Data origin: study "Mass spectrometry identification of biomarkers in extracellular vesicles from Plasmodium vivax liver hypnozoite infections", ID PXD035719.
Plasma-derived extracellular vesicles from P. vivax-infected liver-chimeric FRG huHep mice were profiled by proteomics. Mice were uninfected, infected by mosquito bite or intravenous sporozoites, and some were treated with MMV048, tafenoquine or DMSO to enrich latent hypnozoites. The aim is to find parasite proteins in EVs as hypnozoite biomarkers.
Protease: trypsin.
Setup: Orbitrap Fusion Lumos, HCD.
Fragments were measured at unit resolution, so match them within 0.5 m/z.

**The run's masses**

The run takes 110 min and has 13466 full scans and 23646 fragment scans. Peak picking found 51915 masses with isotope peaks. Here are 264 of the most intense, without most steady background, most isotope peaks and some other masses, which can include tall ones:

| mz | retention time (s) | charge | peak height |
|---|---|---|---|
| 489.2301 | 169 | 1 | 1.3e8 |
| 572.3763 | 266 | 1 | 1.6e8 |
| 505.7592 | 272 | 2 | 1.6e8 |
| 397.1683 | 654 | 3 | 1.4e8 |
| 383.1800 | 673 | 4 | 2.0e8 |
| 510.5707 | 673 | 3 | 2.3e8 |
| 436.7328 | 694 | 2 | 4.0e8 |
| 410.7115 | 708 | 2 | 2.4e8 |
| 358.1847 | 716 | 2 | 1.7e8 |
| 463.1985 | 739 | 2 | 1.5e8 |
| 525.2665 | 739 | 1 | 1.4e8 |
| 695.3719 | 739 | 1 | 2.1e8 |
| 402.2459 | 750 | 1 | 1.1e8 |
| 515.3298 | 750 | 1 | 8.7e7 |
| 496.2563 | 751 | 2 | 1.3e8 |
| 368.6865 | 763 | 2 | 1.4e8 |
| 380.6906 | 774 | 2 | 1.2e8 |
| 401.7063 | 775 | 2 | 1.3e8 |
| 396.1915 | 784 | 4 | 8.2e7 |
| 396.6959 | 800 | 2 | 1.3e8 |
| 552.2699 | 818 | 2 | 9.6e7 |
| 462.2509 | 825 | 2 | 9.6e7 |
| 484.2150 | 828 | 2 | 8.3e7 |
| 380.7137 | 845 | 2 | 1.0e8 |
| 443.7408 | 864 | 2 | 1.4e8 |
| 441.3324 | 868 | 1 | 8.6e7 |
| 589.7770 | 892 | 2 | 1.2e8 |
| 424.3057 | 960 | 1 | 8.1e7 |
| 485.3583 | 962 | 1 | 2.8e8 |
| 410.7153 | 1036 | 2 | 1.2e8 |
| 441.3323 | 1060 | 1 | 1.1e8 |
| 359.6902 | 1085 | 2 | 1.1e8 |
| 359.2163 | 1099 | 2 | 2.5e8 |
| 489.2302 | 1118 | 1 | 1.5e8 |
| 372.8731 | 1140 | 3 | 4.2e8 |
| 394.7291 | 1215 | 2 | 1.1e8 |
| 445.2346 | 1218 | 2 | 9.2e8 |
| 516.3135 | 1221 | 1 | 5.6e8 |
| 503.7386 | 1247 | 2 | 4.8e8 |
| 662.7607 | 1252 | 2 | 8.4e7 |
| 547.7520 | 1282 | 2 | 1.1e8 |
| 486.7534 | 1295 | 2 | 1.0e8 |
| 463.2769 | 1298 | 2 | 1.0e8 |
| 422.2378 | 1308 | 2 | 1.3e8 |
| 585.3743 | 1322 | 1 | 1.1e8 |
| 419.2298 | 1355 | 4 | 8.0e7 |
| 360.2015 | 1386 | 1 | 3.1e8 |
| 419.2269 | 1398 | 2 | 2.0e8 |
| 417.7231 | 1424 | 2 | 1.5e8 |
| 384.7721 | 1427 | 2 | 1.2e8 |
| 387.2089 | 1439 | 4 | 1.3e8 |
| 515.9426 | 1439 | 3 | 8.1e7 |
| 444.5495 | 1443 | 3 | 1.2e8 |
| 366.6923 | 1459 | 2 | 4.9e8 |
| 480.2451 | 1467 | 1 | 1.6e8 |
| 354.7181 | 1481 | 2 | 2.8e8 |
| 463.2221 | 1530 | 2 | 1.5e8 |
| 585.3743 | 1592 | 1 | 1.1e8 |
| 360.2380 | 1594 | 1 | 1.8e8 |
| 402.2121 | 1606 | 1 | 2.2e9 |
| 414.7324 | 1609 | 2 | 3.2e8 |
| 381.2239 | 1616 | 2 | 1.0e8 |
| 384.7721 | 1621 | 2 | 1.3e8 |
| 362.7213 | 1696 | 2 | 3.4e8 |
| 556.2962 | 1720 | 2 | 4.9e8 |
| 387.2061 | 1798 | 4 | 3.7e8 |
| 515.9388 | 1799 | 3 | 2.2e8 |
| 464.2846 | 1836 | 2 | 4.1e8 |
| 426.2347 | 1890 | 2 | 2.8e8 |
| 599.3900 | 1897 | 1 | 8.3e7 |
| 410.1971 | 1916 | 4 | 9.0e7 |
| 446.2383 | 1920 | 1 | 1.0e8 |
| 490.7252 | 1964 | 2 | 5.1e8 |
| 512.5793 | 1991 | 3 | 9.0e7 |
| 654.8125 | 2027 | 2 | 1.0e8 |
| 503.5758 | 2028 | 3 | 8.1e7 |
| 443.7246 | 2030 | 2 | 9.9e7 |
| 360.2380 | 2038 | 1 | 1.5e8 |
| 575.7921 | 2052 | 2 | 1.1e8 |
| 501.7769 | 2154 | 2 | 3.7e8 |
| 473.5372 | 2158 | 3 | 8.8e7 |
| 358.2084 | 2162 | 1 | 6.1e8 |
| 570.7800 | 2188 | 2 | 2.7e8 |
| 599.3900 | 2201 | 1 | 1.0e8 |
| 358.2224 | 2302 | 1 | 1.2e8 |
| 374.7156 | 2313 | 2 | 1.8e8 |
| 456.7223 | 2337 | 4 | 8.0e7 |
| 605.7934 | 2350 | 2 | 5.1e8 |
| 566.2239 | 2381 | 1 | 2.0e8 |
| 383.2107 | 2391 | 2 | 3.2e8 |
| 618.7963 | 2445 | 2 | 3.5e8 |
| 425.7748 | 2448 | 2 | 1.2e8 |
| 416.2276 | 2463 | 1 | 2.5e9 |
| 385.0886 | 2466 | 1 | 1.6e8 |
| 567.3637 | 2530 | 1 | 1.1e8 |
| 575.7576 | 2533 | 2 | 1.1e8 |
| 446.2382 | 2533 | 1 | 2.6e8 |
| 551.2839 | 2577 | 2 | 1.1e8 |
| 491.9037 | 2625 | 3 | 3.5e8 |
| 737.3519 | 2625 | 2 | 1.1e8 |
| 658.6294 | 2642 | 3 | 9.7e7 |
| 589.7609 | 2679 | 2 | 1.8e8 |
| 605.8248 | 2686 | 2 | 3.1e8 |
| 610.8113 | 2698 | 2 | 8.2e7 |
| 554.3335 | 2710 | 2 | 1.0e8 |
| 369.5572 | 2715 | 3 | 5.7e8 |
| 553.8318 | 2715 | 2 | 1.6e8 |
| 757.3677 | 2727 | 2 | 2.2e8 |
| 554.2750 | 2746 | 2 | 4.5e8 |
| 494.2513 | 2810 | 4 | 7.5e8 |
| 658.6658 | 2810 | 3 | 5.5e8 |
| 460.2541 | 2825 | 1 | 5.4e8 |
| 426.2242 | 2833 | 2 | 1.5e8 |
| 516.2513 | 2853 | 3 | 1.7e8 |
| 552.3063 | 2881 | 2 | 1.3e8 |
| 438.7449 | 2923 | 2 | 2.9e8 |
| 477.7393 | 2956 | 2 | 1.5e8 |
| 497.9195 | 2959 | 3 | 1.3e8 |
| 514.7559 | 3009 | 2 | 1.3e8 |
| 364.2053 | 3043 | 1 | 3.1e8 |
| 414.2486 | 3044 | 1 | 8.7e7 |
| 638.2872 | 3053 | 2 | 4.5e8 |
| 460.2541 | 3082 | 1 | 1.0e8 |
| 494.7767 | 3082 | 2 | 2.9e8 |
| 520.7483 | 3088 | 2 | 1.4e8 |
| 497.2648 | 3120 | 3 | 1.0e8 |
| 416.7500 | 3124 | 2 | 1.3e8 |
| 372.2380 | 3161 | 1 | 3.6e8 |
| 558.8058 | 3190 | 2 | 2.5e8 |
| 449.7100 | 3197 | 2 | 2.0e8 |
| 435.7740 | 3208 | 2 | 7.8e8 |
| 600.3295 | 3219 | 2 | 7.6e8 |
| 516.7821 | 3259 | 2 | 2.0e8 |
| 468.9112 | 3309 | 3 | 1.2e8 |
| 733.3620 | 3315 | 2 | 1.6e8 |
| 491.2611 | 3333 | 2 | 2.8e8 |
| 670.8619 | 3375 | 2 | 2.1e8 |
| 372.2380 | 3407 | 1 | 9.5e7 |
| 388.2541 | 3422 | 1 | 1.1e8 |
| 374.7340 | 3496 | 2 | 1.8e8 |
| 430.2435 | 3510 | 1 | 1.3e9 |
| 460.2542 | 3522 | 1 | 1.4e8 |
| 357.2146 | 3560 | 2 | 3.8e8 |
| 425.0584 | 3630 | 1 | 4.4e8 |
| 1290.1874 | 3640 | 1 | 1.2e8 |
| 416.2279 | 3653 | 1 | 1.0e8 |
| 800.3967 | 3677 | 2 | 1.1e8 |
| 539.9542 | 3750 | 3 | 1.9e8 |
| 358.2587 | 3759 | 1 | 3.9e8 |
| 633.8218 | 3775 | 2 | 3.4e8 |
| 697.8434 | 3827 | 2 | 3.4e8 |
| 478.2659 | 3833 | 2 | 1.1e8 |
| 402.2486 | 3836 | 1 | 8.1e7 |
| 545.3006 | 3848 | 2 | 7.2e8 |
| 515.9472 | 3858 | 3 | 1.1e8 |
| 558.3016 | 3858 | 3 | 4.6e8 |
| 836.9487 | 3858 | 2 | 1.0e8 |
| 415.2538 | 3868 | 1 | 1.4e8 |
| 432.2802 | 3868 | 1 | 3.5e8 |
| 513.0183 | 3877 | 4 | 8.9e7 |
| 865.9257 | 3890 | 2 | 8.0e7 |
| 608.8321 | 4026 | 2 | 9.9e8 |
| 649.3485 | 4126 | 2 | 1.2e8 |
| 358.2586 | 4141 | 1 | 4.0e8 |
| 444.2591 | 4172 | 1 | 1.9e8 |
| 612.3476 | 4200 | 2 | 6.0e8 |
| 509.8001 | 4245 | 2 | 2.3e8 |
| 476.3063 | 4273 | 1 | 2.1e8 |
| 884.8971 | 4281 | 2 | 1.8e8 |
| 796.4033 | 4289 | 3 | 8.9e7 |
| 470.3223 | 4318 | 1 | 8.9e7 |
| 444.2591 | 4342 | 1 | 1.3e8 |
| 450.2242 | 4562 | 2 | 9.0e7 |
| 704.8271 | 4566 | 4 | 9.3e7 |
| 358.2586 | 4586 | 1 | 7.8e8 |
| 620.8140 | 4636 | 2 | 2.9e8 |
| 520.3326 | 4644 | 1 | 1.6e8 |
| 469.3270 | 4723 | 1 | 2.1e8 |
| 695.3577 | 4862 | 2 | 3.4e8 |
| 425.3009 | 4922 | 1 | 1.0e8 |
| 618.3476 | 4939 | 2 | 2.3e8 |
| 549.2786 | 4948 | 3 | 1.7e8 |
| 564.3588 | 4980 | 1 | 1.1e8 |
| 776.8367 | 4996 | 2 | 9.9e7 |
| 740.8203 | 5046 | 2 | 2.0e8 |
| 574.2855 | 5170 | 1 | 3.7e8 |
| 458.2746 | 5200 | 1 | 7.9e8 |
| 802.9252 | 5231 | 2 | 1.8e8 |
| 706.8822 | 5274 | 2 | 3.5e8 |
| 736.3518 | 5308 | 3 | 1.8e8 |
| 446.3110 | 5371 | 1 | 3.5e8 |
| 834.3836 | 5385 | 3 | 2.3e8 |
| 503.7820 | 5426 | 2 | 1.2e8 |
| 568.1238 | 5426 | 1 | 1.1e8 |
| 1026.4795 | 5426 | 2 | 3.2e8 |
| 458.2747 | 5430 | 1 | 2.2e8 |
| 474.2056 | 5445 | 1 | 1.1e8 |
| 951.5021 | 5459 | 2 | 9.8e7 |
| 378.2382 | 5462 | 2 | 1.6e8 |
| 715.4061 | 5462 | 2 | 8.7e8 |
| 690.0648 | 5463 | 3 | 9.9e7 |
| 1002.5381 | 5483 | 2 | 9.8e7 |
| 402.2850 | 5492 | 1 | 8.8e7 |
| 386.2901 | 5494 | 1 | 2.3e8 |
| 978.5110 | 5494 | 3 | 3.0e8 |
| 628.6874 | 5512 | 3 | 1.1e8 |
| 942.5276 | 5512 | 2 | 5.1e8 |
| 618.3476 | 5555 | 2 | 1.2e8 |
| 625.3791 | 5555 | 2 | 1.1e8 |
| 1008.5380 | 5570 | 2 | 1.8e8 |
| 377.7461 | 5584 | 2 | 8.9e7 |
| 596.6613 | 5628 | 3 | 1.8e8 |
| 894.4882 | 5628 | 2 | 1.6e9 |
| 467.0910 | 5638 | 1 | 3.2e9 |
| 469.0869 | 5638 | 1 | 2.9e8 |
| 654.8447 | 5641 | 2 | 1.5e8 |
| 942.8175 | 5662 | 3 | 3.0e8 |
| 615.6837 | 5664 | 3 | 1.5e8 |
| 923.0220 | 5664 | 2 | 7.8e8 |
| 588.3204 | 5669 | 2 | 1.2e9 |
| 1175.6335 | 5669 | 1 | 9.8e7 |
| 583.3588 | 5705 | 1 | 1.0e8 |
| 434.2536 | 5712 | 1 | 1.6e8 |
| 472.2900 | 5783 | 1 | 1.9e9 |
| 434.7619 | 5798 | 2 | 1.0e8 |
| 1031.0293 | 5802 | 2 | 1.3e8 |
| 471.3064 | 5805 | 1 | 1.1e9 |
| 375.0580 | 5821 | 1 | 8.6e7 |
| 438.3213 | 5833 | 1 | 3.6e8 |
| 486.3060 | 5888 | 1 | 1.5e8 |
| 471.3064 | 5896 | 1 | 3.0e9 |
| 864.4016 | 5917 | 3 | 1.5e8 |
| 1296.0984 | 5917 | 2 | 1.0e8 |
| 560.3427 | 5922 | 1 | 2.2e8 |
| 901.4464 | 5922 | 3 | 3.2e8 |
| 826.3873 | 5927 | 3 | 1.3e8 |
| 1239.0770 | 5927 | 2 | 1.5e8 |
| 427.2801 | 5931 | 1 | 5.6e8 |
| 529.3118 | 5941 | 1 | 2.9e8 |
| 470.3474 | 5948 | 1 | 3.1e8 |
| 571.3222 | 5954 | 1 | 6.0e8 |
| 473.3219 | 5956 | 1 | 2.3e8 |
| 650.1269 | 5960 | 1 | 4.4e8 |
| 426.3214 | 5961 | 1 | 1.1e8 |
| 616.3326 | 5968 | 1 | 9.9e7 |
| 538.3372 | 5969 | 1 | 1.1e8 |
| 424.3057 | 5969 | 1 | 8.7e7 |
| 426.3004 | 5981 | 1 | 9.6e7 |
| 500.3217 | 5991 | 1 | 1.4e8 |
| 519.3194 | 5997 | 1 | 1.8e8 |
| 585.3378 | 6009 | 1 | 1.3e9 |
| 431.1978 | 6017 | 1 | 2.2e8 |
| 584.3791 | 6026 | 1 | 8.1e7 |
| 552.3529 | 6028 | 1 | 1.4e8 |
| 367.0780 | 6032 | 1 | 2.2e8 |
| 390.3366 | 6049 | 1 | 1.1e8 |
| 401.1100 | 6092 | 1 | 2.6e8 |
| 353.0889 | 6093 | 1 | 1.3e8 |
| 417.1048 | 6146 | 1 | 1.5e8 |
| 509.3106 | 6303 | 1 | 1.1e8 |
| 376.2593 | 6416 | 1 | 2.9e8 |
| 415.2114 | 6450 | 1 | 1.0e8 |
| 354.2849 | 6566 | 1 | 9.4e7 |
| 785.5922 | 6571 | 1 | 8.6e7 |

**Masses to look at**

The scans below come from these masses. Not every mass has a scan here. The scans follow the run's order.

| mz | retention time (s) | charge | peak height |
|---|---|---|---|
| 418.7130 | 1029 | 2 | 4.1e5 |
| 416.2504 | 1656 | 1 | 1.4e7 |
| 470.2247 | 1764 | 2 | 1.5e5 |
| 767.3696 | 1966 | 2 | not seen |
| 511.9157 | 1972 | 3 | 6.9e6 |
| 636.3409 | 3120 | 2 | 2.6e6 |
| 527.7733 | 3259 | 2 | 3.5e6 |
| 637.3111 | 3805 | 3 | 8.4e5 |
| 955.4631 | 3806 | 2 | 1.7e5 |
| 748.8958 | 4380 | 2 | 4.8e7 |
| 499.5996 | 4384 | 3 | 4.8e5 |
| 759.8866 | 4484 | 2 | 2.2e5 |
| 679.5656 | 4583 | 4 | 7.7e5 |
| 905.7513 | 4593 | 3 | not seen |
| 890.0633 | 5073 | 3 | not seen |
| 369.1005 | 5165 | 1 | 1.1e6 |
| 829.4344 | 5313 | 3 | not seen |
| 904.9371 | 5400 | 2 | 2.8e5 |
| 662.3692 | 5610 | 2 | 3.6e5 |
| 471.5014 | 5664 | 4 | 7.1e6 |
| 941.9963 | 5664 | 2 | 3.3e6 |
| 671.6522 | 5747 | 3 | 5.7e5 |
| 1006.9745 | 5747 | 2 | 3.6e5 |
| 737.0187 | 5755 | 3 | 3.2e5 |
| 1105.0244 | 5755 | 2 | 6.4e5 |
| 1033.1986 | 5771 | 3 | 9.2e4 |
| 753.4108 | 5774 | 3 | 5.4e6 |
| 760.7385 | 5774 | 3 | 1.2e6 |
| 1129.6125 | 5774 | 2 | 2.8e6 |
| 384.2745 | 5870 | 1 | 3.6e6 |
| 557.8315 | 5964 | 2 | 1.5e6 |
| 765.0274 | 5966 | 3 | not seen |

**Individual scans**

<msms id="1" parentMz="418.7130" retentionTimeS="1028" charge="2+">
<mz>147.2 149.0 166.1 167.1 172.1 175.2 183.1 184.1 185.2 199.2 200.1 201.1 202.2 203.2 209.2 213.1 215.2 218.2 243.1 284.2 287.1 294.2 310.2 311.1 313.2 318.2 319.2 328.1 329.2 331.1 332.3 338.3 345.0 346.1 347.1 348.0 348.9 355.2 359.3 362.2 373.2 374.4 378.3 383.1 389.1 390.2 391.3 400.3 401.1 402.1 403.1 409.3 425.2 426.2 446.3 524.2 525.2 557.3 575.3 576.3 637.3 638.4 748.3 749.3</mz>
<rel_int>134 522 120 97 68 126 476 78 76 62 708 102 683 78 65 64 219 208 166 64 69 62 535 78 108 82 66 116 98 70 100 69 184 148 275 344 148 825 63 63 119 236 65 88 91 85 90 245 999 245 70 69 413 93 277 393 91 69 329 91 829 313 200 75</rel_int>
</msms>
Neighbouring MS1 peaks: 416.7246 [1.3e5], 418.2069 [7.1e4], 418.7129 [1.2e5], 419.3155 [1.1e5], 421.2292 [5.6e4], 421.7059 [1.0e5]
Hits:
1) AQLVDM(+31.99)K (90%)
Ions assigned:
  147.2 y_1
  172.1 a_2
  183.1 b_2-NH3
  200.1 b_2
  310.2 y_2
  313.2 b_3
  425.2 y_3
  426.2 y_3 iso1
  524.2 y_4
  525.2 y_4 iso1
  637.3 y_5
  638.4 y_5 iso1
  748.3 y_6-NH3
  749.3 y_6-NH3 iso1

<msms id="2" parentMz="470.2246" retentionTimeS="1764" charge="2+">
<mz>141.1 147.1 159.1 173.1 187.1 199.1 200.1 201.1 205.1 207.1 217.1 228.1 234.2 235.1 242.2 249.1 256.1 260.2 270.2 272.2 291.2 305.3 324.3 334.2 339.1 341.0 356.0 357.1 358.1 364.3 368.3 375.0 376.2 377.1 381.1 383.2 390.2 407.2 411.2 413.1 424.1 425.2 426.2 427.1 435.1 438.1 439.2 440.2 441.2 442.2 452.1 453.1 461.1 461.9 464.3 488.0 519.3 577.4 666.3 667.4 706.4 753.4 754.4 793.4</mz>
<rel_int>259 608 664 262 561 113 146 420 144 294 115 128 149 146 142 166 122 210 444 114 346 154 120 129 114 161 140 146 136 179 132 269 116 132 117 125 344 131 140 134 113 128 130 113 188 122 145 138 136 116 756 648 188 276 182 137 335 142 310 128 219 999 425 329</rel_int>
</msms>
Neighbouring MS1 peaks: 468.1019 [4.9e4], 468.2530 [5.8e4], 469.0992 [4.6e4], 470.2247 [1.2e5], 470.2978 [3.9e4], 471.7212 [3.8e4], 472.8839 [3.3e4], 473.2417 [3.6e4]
Hits:
1) GESFEVGSK (99%)
Ions assigned:
  147.1 y_1
  159.1 a_2
  187.1 b_2
  217.1 y_2-NH3
  234.2 y_2
  256.1 b_3-H2O
  260.2 y_5^2
  291.2 y_3
  390.2 y_4
  519.3 y_5
  666.3 y_6
  667.4 y_6 iso1
  706.4 b_7
  753.4 y_7
  754.4 y_7 iso1
  793.4 b_8

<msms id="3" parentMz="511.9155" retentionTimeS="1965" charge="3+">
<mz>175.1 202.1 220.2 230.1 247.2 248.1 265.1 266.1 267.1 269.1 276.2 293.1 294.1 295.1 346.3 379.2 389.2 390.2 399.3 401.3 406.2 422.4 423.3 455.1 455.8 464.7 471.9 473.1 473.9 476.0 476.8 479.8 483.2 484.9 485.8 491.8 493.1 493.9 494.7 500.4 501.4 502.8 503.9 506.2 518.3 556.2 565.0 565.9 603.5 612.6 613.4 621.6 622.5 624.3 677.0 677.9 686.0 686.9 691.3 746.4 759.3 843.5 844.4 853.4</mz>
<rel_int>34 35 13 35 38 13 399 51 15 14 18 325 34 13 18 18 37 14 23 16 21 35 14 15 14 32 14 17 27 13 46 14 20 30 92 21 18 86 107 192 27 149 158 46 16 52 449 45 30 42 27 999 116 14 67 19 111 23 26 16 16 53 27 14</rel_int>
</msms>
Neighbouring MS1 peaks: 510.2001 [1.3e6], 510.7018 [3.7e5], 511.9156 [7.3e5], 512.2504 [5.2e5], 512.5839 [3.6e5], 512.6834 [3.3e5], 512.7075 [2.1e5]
Hits:
1) M(+31.99)ELERPGGNEITR (90%)
Ions assigned:
  175.1 y_1
  265.1 a_2
  293.1 b_2
  389.2 y_3
  390.2 y_3 iso1
  406.2 b_3
  422.4 y_8^2
  565.0 y_10^2
  621.6 y_11^2
  686.0 y_12^2
  691.3 b_5
  843.5 y_8
  844.4 y_8 iso1

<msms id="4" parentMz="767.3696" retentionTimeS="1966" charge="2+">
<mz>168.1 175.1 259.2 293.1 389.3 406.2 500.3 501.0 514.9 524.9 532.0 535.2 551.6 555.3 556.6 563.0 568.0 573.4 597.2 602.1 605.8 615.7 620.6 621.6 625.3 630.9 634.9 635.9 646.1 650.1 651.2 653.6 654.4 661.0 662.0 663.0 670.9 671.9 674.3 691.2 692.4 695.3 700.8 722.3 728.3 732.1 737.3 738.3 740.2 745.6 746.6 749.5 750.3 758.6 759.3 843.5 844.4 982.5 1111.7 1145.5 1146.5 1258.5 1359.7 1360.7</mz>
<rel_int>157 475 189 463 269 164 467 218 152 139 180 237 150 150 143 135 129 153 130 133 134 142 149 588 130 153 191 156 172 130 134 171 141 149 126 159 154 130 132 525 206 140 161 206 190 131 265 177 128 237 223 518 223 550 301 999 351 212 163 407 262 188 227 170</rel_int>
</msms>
The same neutral mass as scan 3, at another charge and at about the same time. Shared peaks include that scan's b_2, b_3, b_5, y_1, y_3, y_8 and y_11^2.
Hits:
1) M(+31.99)ELERPGGNEITR (80%)
2) something else (20%)
Ions assigned:
  175.1 y_1
  293.1 b_2
  389.3 y_3
  406.2 b_3
  500.3 y_9^2 or y_4-H2O
  535.2 b_4
  573.4 b_10^2
  621.6 y_11^2
  674.3 b_5-NH3
  691.2 b_5
  692.4 b_5 iso1
  758.6 p-H2O^2
  759.3 p-NH3^2
  843.5 y_8
  844.4 y_8 iso1
  982.5 y_9-NH3
  1145.5 b_10
  1146.5 b_10 iso1
  1258.5 b_11
  1359.7 b_12
  1360.7 b_12 iso1

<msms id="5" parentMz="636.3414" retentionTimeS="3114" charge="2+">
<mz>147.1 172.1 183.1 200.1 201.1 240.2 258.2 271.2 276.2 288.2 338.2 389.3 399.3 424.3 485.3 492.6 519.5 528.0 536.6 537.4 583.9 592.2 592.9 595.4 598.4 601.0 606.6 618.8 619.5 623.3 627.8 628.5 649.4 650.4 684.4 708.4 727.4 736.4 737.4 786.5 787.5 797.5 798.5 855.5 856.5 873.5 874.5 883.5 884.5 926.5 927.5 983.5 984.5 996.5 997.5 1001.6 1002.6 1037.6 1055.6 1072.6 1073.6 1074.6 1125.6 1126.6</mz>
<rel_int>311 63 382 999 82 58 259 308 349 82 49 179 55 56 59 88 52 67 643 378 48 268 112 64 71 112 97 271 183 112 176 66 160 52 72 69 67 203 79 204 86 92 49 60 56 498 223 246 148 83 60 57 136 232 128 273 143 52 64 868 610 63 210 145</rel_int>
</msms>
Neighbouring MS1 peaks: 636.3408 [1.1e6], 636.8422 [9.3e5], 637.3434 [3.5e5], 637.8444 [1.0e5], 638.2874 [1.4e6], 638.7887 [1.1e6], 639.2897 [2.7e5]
Hits:
1) AQAQSHIFIEK (99%)
Ions assigned:
  147.1 y_1
  172.1 a_2
  183.1 b_2-NH3
  200.1 b_2
  258.2 y_2-H2O
  271.2 b_3
  276.2 y_2
  389.3 y_3
  399.3 b_4
  519.5 y_4-NH3
  536.6 y_9^2 or y_4
  595.4 a_6
  601.0 y_10^2
  623.3 b_6
  649.4 y_5
  650.4 y_5 iso1
  708.4 a_7
  736.4 b_7
  737.4 b_7 iso1
  786.5 y_6
  787.5 y_6 iso1
  873.5 y_7
  874.5 y_7 iso1
  883.5 b_8
  884.5 b_8 iso1
  983.5 y_8-H2O
  984.5 y_8-NH3
  996.5 b_9
  997.5 b_9 iso1
  1001.6 y_8
  1002.6 y_8 iso1
  1055.6 y_9-NH3
  1072.6 y_9
  1073.6 y_9 iso1
  1125.6 b_10
  1126.6 b_10 iso1

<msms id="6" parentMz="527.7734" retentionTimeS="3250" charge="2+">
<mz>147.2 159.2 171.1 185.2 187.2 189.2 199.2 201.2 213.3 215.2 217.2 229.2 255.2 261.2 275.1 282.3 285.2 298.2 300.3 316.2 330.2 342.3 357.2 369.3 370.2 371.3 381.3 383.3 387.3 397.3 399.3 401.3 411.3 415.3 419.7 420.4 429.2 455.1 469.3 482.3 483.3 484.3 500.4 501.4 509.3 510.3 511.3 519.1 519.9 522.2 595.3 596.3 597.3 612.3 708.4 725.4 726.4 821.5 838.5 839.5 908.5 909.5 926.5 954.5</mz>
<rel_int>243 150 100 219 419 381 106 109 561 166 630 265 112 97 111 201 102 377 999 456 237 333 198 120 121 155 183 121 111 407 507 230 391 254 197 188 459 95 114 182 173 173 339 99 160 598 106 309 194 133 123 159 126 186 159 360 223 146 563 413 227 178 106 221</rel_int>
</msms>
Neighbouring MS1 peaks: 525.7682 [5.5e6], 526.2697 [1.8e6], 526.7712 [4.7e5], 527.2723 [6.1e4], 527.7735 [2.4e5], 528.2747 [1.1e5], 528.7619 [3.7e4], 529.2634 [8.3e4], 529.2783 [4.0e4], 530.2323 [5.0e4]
Hits:
1) SELLESLNK + a sodium ion in place of a proton (+21.982 Da) (site open) (90%)
Ions assigned:
  147.2 y_1
  189.2 a_2
  199.2 b_2-H2O
  217.2 b_2
  261.2 y_2
  330.2 b_3
  415.3 a_4
  484.3 y_8^2
  519.1 p-H2O^2
  595.3 y_5-NH3
  612.3 y_5
  708.4 y_6-NH3
  725.4 y_6
  821.5 y_7-NH3
  838.5 y_7
  908.5 b_8

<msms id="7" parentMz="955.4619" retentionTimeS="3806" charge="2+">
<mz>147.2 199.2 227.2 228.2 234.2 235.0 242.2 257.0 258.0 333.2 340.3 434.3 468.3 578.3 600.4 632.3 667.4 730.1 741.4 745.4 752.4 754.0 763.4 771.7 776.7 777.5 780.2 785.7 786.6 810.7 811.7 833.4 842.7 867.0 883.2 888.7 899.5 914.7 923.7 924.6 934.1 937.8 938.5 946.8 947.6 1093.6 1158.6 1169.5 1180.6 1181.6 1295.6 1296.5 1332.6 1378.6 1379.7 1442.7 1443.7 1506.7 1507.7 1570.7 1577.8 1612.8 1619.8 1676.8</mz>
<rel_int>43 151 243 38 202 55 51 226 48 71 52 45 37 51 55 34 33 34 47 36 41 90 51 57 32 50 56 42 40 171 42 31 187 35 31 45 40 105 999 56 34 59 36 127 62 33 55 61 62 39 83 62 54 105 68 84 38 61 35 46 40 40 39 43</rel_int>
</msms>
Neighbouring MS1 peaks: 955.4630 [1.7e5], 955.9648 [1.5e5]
Hits:
1) LLLQM(+15.99)DSSATAYGSTVSK + a sodium ion in place of a proton (+21.982 Da) (site open) (90%)
Ions assigned:
  147.2 y_1
  199.2 a_2
  227.2 b_2
  234.2 y_2
  333.2 y_3
  340.3 b_3
  434.3 y_4
  468.3 b_4
  578.3 y_6
  741.4 y_7
  752.4 b_6
  842.7 y_16^2
  946.8 p-H2O^2
  1158.6 y_12
  1169.5 b_11
  1295.6 y_13
  1296.5 y_13 iso1
  1332.6 b_12
  1442.7 y_14
  1443.7 y_14 iso1
  1570.7 y_15
  1577.8 b_15
  1676.8 b_16

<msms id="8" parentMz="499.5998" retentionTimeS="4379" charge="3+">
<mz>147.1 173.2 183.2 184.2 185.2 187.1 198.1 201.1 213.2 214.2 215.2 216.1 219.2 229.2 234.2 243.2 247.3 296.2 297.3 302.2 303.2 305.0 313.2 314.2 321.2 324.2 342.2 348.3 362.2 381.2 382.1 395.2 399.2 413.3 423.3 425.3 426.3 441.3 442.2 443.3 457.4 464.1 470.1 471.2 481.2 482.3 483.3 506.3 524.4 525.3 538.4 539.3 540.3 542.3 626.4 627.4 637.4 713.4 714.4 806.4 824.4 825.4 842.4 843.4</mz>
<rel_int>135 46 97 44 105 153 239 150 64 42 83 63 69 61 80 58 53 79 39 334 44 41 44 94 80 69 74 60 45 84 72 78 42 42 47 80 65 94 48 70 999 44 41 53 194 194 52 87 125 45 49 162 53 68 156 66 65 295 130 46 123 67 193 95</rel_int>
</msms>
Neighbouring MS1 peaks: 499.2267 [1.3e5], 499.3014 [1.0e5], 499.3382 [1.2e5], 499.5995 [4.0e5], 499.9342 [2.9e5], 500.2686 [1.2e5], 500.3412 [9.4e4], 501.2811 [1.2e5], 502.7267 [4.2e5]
Hits:
1) EVLVTIESSGTFSK (99%)
Ions assigned:
  147.1 y_1
  201.1 a_2
  229.2 b_2
  234.2 y_2
  314.2 a_3 or y_6^2
  324.2 b_3-H2O
  342.2 b_3
  381.2 y_3
  423.3 b_4-H2O
  441.3 b_4
  482.3 y_4
  483.3 y_4 iso1
  524.4 b_5-H2O
  525.3 b_5-H2O iso1
  539.3 y_5
  540.3 y_5 iso1
  542.3 b_5
  626.4 y_6
  627.4 y_6 iso1
  637.4 b_6-H2O
  713.4 y_7
  714.4 y_7 iso1
  824.4 y_8-H2O
  842.4 y_8
  843.4 y_8 iso1

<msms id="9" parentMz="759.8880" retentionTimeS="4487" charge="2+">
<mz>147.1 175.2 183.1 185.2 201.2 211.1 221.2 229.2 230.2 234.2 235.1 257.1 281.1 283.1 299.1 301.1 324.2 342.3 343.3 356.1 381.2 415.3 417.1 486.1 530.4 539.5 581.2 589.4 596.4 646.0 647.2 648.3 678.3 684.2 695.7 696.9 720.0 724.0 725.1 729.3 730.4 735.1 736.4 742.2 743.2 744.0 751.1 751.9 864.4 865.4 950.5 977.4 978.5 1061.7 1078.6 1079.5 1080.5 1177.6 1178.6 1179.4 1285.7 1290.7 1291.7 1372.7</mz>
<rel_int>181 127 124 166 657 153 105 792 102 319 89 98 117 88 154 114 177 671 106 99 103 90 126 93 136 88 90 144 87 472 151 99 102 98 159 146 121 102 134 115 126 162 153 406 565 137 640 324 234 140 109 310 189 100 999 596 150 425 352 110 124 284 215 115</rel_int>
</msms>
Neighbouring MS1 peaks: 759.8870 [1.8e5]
Hits: no peptide assigned

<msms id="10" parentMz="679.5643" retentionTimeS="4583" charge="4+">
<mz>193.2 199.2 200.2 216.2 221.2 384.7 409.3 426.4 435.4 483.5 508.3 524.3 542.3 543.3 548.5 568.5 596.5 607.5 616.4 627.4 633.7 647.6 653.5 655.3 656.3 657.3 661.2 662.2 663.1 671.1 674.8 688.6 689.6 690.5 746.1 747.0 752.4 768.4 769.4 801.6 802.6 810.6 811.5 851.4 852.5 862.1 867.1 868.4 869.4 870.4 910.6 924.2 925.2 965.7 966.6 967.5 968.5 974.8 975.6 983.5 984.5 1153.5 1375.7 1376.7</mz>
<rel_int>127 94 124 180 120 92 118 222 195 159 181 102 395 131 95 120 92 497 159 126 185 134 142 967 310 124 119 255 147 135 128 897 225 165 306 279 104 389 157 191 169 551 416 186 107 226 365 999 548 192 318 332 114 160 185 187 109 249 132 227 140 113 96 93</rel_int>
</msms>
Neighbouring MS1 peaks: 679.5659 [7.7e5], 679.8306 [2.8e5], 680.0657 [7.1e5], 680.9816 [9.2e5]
Hits:
1) HSDSDILTNIEDPSSHVPEFSSSSK (99%)
Ions assigned:
  216.2 y_2-H2O
  384.7 b_7^2
  435.4 b_8^2
  524.3 b_5-H2O
  542.3 b_5
  543.3 b_5 iso1
  596.5 y_11^2
  655.3 b_6
  656.3 b_6 iso1
  671.1 b_12^2
  688.6 y_13^2
  746.1 y_14^2
  768.4 b_7
  769.4 b_7 iso1
  810.6 y_15^2
  851.4 b_8-H2O or y_8-NH3
  867.1 y_16^2
  868.4 y_8
  924.2 y_17^2
  967.5 y_9
  968.5 y_9 iso1
  974.8 y_18^2
  983.5 b_9
  984.5 b_9 iso1
  1375.7 y_13
  1376.7 y_13 iso1

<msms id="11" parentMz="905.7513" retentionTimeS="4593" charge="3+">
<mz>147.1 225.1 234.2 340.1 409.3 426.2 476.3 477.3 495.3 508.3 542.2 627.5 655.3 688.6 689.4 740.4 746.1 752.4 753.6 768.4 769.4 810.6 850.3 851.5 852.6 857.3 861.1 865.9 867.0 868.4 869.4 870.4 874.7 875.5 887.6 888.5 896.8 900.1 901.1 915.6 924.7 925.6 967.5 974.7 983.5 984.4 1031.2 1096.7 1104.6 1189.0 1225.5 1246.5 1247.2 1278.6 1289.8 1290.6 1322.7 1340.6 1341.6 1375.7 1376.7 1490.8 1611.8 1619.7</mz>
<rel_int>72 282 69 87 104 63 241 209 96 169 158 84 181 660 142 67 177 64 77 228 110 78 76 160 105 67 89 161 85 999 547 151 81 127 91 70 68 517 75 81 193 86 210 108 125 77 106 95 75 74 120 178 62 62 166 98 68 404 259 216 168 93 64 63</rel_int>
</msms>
Same neutral mass as scan 10, in a different charge state and at about the same time. The peaks in common include that scan's b_9, y_8, y_9, y_13, y_13^2, y_14^2, y_15^2 and y_18^2.
Hits:
1) HSDSDILTNIEDPSSHVPEFSSSSK (99%)
Ions assigned:
  147.1 y_1
  225.1 b_2
  234.2 y_2
  340.1 b_3
  495.3 y_5
  542.2 b_5
  655.3 b_6
  688.6 y_13^2
  740.4 a_7
  746.1 y_14^2
  768.4 b_7
  769.4 b_7 iso1
  810.6 y_15^2
  850.3 y_8-H2O
  857.3 b_24^3
  865.9 b_16-H2O^2
  868.4 y_8
  874.7 b_16^2
  900.1 p-H2O^3
  915.6 b_17-H2O^2 or y_17-NH3^2
  924.7 b_17^2
  967.5 y_9
  974.7 y_18^2
  983.5 b_9
  984.4 b_9 iso1
  1031.2 y_19^2
  1096.7 b_10
  1104.6 y_10
  1225.5 b_11
  1246.5 y_23^2
  1278.6 y_12
  1289.8 y_24^2
  1322.7 b_12-H2O
  1340.6 b_12
  1341.6 b_12 iso1
  1375.7 y_13
  1376.7 y_13 iso1
  1490.8 y_14
  1611.8 b_15
  1619.7 y_15

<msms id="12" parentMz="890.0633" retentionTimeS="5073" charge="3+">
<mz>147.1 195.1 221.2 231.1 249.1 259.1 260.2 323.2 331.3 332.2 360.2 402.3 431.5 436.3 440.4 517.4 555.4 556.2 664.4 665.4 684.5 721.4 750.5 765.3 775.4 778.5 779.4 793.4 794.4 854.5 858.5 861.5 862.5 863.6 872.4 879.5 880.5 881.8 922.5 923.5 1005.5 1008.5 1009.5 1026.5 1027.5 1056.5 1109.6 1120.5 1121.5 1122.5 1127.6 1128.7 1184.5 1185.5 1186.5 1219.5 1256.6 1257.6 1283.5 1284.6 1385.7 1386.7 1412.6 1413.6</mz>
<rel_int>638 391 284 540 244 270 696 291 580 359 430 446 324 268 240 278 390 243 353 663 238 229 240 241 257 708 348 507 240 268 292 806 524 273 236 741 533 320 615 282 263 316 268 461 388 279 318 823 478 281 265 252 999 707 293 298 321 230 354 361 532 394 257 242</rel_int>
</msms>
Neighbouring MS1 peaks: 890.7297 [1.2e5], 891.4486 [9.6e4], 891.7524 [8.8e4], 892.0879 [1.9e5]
Hits:
1) GHGALNDLTFTEEVDM(+15.99)EEM(+15.99)DAALK (99%)
Ions assigned:
  147.1 y_1
  195.1 b_2
  259.1 y_5^2
  260.2 y_2
  323.2 b_4
  331.3 y_3
  402.3 y_4
  436.3 b_5
  440.4 b_9^2
  517.4 y_5
  664.4 y_6
  665.4 b_7
  684.5 b_13-H2O^2
  750.5 a_8
  775.4 y_7-H2O
  778.5 b_8
  779.4 b_8 iso1
  793.4 y_7
  794.4 y_7 iso1
  861.5 b_9-H2O
  862.5 b_9-H2O iso1
  879.5 b_9
  880.5 b_9 iso1
  922.5 y_8
  923.5 y_8 iso1
  1008.5 b_10-H2O
  1026.5 b_10
  1109.6 b_11-H2O
  1127.6 b_11
  1184.5 y_10
  1185.5 y_10 iso1
  1256.6 b_12
  1257.6 b_12 iso1
  1283.5 y_11
  1385.7 b_13
  1386.7 b_13 iso1
  1412.6 y_12
  1413.6 y_12 iso1

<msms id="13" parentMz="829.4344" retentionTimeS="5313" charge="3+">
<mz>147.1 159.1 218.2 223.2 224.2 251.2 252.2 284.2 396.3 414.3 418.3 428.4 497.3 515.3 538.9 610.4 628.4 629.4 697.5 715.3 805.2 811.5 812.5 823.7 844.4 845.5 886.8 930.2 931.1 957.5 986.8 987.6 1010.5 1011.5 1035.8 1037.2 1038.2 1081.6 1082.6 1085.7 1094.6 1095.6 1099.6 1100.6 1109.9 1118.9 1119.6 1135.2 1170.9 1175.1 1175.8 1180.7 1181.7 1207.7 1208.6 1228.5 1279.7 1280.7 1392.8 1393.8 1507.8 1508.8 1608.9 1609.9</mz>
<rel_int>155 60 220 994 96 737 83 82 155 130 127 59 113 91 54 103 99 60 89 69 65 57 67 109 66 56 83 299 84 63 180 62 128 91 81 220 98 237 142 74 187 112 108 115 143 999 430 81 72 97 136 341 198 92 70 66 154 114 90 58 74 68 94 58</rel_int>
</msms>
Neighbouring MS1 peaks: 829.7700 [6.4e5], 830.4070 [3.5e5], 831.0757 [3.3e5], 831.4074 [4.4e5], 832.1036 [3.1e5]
Hits:
1) HIYTISYTDLVVASYRADTVAK (99%)
Ions assigned:
  147.1 y_1
  159.1 y_3^2
  218.2 y_2
  223.2 a_2
  251.2 b_2
  396.3 b_3-H2O
  414.3 b_3
  418.3 y_4
  497.3 b_4-H2O
  515.3 b_4
  610.4 b_5-H2O
  628.4 b_5
  715.3 b_6
  805.2 y_15^2
  823.7 p-H2O^3
  886.8 y_16^2
  930.2 y_17^2
  986.8 y_18^2
  1010.5 y_9
  1011.5 y_9 iso1
  1037.2 y_19^2
  1081.6 y_10
  1082.6 y_10 iso1
  1085.7 b_19^2
  1094.6 b_9
  1095.6 b_9 iso1
  1118.9 y_20^2
  1135.2 b_20^2
  1170.9 b_21^2
  1175.1 y_21^2
  1180.7 y_11
  1181.7 y_11 iso1
  1207.7 b_10
  1208.6 b_10 iso1
  1279.7 y_12
  1280.7 y_12 iso1
  1392.8 y_13
  1393.8 y_13 iso1
  1507.8 y_14
  1508.8 y_14 iso1
  1608.9 y_15
  1609.9 y_15 iso1

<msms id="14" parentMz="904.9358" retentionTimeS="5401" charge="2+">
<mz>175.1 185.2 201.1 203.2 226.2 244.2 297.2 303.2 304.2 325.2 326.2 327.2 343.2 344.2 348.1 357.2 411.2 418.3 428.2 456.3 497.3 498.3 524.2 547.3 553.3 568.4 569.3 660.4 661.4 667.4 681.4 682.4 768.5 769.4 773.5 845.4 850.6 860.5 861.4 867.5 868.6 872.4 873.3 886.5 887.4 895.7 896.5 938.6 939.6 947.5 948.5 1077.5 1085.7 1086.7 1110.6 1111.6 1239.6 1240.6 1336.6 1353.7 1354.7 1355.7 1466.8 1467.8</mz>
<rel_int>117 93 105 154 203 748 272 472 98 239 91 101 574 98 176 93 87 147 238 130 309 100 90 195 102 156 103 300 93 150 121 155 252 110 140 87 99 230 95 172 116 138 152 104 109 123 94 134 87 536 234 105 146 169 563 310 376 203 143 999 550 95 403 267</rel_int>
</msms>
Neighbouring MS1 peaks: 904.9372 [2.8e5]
Hits:
1) ENVINEYSSILEDQR (99%)
Ions assigned:
  175.1 y_1
  226.2 b_2-H2O
  244.2 b_2
  303.2 y_2
  325.2 b_3-H2O
  343.2 b_3
  418.3 y_3
  456.3 b_4
  547.3 y_4
  553.3 b_5-NH3
  660.4 y_5
  661.4 y_5 iso1
  681.4 b_6-H2O
  682.4 b_6-NH3
  773.5 y_6
  845.4 b_7-NH3
  860.5 y_7
  861.4 y_7 iso1
  947.5 y_8
  948.5 y_8 iso1
  1110.6 y_9
  1111.6 y_9 iso1
  1239.6 y_10
  1240.6 y_10 iso1
  1336.6 y_11-NH3
  1353.7 y_11
  1354.7 y_11 iso1
  1466.8 y_12
  1467.8 y_12 iso1

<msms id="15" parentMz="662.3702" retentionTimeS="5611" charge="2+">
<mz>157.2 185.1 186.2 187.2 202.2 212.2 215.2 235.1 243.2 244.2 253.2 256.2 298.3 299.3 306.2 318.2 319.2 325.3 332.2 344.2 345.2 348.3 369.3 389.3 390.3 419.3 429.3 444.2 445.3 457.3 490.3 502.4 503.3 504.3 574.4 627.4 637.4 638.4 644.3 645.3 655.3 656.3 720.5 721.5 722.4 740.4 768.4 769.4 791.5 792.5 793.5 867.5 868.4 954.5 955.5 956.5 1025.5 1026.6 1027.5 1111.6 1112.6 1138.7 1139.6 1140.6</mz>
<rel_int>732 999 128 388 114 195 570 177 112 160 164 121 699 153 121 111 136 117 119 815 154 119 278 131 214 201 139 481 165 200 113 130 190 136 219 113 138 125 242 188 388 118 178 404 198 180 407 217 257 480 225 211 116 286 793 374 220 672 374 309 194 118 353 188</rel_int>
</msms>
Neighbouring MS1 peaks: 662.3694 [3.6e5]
Hits:
1) ALLAYAFALAGN(+0.98)K (90%)
Ions assigned:
  157.2 a_2
  185.1 b_2
  244.2 y_2-H2O
  298.3 b_3
  319.2 y_3
  369.3 b_4
  390.3 y_4
  503.3 y_5
  574.4 y_6
  721.5 y_7
  722.4 y_7 iso1
  792.5 y_8
  793.5 y_8 iso1
  955.5 y_9
  956.5 y_9 iso1
  1026.6 y_10
  1027.5 y_10 iso1
  1139.6 y_11
  1140.6 y_11 iso1

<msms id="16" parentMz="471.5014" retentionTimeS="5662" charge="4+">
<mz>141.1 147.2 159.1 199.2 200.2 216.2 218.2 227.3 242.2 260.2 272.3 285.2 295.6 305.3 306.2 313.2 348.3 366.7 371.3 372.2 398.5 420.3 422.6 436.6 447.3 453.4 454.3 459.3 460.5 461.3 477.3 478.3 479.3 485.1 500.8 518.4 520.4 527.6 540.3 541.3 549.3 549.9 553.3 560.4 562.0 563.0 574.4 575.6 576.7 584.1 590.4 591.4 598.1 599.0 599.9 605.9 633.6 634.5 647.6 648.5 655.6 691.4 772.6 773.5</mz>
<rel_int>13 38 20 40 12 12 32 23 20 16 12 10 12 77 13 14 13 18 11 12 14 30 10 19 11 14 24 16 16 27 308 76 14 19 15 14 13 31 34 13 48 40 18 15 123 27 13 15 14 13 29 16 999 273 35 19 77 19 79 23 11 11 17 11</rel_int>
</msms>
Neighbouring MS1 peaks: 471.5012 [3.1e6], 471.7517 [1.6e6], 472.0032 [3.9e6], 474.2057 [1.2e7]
Hits:
1) LLIYAVLPTGDVIGDSAK plus a calcium ion in place of two protons (+37.947 Da), site not determined (90%)
Ions assigned:
  147.2 y_1
  199.2 a_2
  218.2 y_2
  227.3 b_2
  305.3 y_3
  420.3 y_4
  477.3 y_5
  478.3 y_5 iso1
  540.3 y_11-H2O^2
  549.3 y_11^2
  590.4 y_6
  598.1 b_11^2
  647.6 b_12^2

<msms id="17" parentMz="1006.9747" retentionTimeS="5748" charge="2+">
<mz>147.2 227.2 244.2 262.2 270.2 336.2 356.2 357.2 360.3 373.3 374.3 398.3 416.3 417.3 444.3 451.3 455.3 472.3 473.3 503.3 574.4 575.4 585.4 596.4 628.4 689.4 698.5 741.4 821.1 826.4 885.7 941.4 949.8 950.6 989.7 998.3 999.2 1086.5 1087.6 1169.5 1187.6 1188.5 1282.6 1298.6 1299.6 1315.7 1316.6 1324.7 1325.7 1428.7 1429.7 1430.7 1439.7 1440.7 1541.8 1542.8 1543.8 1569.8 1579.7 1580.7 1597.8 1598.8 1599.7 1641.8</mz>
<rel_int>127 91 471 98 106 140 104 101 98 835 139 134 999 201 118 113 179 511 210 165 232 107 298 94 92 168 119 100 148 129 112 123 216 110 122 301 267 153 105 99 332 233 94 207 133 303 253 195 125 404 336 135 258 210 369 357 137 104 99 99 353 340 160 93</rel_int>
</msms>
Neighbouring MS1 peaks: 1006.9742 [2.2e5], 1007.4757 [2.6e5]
Hits:
1) DQEVLLQTFLDDASPGDK with a sodium ion in place of a proton (+21.982 Da); the site is not settled (90%)
Ions assigned:
  147.2 y_1
  227.2 b_2-NH3
  244.2 b_2
  262.2 y_2
  356.2 b_3-NH3
  373.3 b_3
  374.3 b_3 iso1
  398.3 y_4-H2O
  416.3 y_4
  417.3 y_4 iso1
  444.3 a_4
  455.3 b_4-NH3
  472.3 b_4
  473.3 b_4 iso1
  503.3 y_5
  574.4 y_6
  575.4 y_6 iso1
  585.4 b_5
  689.4 y_7
  698.5 b_6
  821.1 y_15^2
  826.4 y_8
  885.7 y_16^2
  949.8 y_17^2
  998.3 p-H2O^2
  1086.5 y_10
  1087.6 y_10 iso1
  1169.5 y_11-H2O
  1187.6 y_11
  1188.5 y_11 iso1
  1298.6 y_12-NH3
  1299.6 y_12-NH3 iso1
  1315.7 y_12
  1316.6 y_12 iso1
  1324.7 b_11
  1325.7 b_11 iso1
  1428.7 y_13
  1429.7 y_13 iso1
  1439.7 b_12
  1440.7 b_12 iso1
  1541.8 y_14
  1542.8 y_14 iso1
  1579.7 b_14-H2O
  1580.7 b_14-H2O iso1
  1597.8 b_14
  1598.8 b_14 iso1

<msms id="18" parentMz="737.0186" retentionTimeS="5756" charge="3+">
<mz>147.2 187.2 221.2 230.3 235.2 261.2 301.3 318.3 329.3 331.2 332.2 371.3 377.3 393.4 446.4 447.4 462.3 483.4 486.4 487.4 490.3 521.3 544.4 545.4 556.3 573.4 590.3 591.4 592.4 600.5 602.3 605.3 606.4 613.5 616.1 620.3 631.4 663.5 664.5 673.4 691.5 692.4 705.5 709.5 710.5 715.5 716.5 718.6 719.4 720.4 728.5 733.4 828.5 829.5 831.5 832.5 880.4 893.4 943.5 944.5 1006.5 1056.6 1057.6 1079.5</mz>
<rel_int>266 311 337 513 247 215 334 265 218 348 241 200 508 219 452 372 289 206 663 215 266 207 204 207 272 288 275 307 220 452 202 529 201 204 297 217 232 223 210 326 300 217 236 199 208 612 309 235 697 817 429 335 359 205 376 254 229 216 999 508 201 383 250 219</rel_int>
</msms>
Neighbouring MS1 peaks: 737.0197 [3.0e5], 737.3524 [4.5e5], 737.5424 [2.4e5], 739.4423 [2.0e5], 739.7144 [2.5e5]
Hits:
1) GGDSGFVADLSFLDLDNPAGNK (99%)
Ions assigned:
  147.2 y_1
  230.3 b_3
  261.2 y_2
  318.3 y_3
  371.3 y_4-H2O
  486.4 y_5
  487.4 y_5 iso1
  521.3 b_6
  600.5 y_6
  602.3 y_11^2 or b_7-H2O
  620.3 b_7
  673.4 b_8-H2O
  691.5 b_8 or b_14^2
  715.5 y_7
  716.5 y_7 iso1
  828.5 y_8
  829.5 y_8 iso1
  943.5 y_9
  944.5 y_9 iso1
  1006.5 b_11
  1056.6 y_10
  1057.6 y_10 iso1

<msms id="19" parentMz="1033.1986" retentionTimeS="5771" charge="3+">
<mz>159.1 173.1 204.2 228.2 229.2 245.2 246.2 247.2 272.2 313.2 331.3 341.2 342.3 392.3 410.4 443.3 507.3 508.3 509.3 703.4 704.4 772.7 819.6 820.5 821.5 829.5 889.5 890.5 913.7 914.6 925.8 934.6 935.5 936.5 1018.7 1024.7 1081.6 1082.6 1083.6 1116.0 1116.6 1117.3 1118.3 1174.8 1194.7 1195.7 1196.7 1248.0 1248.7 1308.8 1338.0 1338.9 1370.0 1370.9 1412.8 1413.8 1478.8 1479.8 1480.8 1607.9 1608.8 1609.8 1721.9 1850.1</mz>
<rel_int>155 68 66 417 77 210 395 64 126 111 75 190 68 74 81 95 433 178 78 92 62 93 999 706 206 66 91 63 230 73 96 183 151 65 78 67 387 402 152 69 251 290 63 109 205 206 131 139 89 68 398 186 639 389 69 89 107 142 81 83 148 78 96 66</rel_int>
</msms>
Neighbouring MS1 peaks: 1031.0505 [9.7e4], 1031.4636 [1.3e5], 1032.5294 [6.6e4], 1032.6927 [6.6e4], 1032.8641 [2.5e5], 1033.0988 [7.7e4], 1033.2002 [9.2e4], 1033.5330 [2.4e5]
Hits:
1) SASLPM(+15.99)FDPVSVKIEGN(+0.98)LIFDPSSYLPR picked at isotope +1 (70%)
2) SASLPM(+15.99)FDPVSVKIEGNLIFDPSSYLPR picked at isotope +2 (10%)
3) SASLP(+15.99)MFDPVSVKIEGNLIFDPSSYLPR picked at isotope +2 (10%)
Ions assigned, taking the likeliest candidate:
  159.1 b_2
  228.2 b_3-H2O
  246.2 b_3
  272.2 y_2
  331.3 a_4
  341.2 b_4-H2O
  410.4 y_7^2
  819.6 y_7
  913.7 y_24^3
  925.8 y_16^2
  934.6 y_8
  1018.7 y_18^2
  1081.6 y_9
  1116.6 y_20^2
  1194.7 y_10
  1248.0 y_22^2
  1370.0 y_24^2
  1479.8 y_13
  1480.8 y_13 iso1
  1608.8 y_14
  1609.8 y_14 iso1
  1721.9 y_15
  1850.1 y_16

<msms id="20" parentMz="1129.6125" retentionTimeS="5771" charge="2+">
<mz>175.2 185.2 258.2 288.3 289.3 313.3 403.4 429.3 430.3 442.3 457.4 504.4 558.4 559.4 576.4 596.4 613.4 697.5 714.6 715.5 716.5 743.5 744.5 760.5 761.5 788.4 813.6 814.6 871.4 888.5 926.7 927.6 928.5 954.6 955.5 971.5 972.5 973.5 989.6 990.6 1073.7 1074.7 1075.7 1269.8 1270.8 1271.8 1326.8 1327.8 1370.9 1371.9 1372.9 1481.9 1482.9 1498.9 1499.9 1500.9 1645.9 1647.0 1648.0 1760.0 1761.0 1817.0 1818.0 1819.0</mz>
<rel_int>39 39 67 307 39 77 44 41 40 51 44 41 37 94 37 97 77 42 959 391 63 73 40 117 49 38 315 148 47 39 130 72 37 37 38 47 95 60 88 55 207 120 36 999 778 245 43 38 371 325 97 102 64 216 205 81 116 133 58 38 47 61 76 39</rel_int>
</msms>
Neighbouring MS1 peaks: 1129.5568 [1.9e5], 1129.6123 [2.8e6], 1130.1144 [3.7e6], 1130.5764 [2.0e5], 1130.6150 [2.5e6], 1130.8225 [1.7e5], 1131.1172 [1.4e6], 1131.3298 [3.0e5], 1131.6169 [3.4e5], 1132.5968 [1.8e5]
Hits:
1) ALQEGNFQTPVFIVPLTDLR (99%)
Ions assigned:
  175.2 y_1
  185.2 b_2
  288.3 y_2
  313.3 b_3
  403.4 y_3
  442.3 b_4
  504.4 y_4
  596.4 b_6-NH3
  613.4 b_6
  697.5 y_6-NH3
  714.6 y_6
  715.5 y_6 iso1
  743.5 b_7-NH3
  744.5 b_7-NH3 iso1
  760.5 b_7
  761.5 b_7 iso1
  813.6 y_7
  814.6 y_7 iso1
  871.4 b_8-NH3
  888.5 b_8
  926.7 y_8
  927.6 y_8 iso1
  971.5 b_9-H2O
  972.5 b_9-NH3
  973.5 b_9-NH3 iso1
  989.6 b_9
  990.6 b_9 iso1
  1073.7 y_9
  1074.7 y_9 iso1
  1269.8 y_11
  1270.8 y_11 iso1
  1370.9 y_12
  1371.9 y_12 iso1
  1481.9 y_13-NH3
  1482.9 y_13-NH3 iso1
  1498.9 y_13
  1499.9 y_13 iso1
  1645.9 y_14
  1647.0 y_14 iso1
  1760.0 y_15
  1761.0 y_15 iso1
  1817.0 y_16
  1818.0 y_16 iso1

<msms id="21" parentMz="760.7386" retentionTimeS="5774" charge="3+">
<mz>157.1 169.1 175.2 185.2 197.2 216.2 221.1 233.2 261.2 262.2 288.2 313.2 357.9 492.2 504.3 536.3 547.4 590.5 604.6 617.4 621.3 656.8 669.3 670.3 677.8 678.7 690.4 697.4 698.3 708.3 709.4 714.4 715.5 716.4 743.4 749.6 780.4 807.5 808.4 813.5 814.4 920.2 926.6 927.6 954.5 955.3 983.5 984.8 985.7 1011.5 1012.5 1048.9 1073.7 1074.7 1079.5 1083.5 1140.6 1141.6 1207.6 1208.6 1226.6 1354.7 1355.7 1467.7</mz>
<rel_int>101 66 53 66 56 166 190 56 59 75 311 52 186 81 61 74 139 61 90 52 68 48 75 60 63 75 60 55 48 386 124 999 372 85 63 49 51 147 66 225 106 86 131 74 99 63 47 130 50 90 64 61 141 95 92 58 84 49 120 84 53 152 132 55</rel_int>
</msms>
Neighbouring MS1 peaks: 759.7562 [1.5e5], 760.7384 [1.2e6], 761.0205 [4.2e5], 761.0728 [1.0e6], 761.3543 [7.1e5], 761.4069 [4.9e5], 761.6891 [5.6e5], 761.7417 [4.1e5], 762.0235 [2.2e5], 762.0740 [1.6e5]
Relative to scan 20, the neutral mass is about 21.98 Da heavier. Recurring here: that scan's b_3, y_1, y_2, y_4, y_6, y_7, y_8 and y_9. Shifted by that mass: that scan's b_9 to 1011.5.
Hits:
1) ALQEGNFQTPVFIVPLTDLR + a sodium ion in place of a proton (+21.982 Da) (site open) (90%)
Ions assigned:
  175.2 y_1
  185.2 b_2
  288.2 y_2
  313.2 b_3
  357.9 y_6^2
  504.3 y_4
  604.6 b_11^2
  617.4 y_5
  677.8 b_12^2
  697.4 y_6-NH3
  714.4 y_6
  715.5 y_6 iso1
  813.5 y_7
  814.4 y_7 iso1
  926.6 y_8
  927.6 y_8 iso1
  983.5 a_9
  984.8 y_17^2
  1011.5 b_9
  1012.5 b_9 iso1
  1073.7 y_9
  1074.7 y_9 iso1
  1207.6 b_11
  1208.6 b_11 iso1
  1354.7 b_12
  1355.7 b_12 iso1
  1467.7 b_13

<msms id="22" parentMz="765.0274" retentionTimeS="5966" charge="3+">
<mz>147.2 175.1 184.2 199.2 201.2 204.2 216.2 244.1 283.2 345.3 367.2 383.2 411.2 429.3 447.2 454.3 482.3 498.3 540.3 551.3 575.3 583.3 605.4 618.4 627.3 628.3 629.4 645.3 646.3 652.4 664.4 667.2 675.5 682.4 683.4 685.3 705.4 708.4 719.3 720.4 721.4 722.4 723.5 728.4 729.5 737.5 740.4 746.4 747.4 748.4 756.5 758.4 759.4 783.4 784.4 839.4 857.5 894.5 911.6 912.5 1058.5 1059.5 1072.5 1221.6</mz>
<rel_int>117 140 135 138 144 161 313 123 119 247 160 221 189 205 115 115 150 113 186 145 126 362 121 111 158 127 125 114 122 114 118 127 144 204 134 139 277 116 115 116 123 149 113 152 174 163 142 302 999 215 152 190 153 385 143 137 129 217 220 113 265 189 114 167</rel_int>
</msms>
Hits:
1) EPCVESLVSQYFQTVTDYGK (99%)
Ions assigned:
  147.2 y_1
  184.2 y_3^2
  199.2 a_2
  204.2 y_2
  367.2 y_3
  411.2 b_4-H2O
  429.3 b_4
  482.3 y_4
  583.3 y_5
  618.4 b_11^2
  627.3 b_6-H2O
  645.3 b_6
  675.5 y_11^2
  682.4 y_6
  740.4 b_7-H2O
  758.4 b_7
  783.4 y_7
  784.4 y_7 iso1
  857.5 b_8
  894.5 y_8-NH3
  911.6 y_8
  912.5 y_8 iso1
  1058.5 y_9
  1059.5 y_9 iso1
  1072.5 b_10
  1221.6 y_10

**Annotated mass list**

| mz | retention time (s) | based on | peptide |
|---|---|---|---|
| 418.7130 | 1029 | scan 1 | AQLVDM(+31.99)K |
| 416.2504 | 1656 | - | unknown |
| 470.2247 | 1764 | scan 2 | GESFEVGSK |
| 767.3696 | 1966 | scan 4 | M(+31.99)ELERPGGNEITR (uncertain) |
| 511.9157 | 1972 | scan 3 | M(+31.99)ELERPGGNEITR |
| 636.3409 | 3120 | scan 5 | AQAQSHIFIEK |
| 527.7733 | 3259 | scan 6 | SELLESLNK, carrying a sodium ion in place of a proton (+21.982 Da) at an undetermined site |
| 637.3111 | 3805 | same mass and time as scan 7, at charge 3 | LLLQM(+15.99)DSSATAYGSTVSK with a sodium ion in place of a proton (+21.982 Da) (unlocalised) |
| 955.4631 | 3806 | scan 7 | LLLQM(+15.99)DSSATAYGSTVSK, carrying a sodium ion in place of a proton (+21.982 Da) at an undetermined site |
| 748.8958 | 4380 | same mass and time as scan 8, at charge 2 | EVLVTIESSGTFSK |
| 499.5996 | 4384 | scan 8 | EVLVTIESSGTFSK |
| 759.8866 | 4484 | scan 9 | unknown |
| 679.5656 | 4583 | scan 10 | HSDSDILTNIEDPSSHVPEFSSSSK |
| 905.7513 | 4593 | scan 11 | HSDSDILTNIEDPSSHVPEFSSSSK |
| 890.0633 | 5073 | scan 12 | GHGALNDLTFTEEVDM(+15.99)EEM(+15.99)DAALK |
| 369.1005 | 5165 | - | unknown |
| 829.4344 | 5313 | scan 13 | HIYTISYTDLVVASYRADTVAK |
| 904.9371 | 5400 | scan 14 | ENVINEYSSILEDQR |
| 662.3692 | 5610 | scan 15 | ALLAYAFALAGN(+0.98)K |
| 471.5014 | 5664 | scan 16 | LLIYAVLPTGDVIGDSAK with a calcium ion in place of two protons (+37.947 Da) (unlocalised) |
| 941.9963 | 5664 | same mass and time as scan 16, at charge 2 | LLIYAVLPTGDVIGDSAK with a calcium ion in place of two protons (+37.947 Da) (unlocalised) |
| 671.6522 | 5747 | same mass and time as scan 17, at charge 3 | DQEVLLQTFLDDASPGDK with a sodium ion in place of a proton (+21.982 Da) (unlocalised) |
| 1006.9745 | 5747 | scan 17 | DQEVLLQTFLDDASPGDK + a sodium ion in place of a proton (+21.982 Da) (site open) |
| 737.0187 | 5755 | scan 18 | GGDSGFVADLSFLDLDNPAGNK |
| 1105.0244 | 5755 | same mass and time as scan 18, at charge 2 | GGDSGFVADLSFLDLDNPAGNK |
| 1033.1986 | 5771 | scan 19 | SASLPM(+15.99)FDPVSVKIEGN(+0.98)LIFDPSSYLPR picked at isotope +1 (modification uncertain) |
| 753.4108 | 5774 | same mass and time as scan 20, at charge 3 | ALQEGNFQTPVFIVPLTDLR |
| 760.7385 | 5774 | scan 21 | ALQEGNFQTPVFIVPLTDLR, carrying a sodium ion in place of a proton (+21.982 Da) at an undetermined site |
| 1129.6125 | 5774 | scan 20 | ALQEGNFQTPVFIVPLTDLR |
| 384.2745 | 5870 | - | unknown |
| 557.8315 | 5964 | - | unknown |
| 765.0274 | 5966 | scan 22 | EPCVESLVSQYFQTVTDYGK |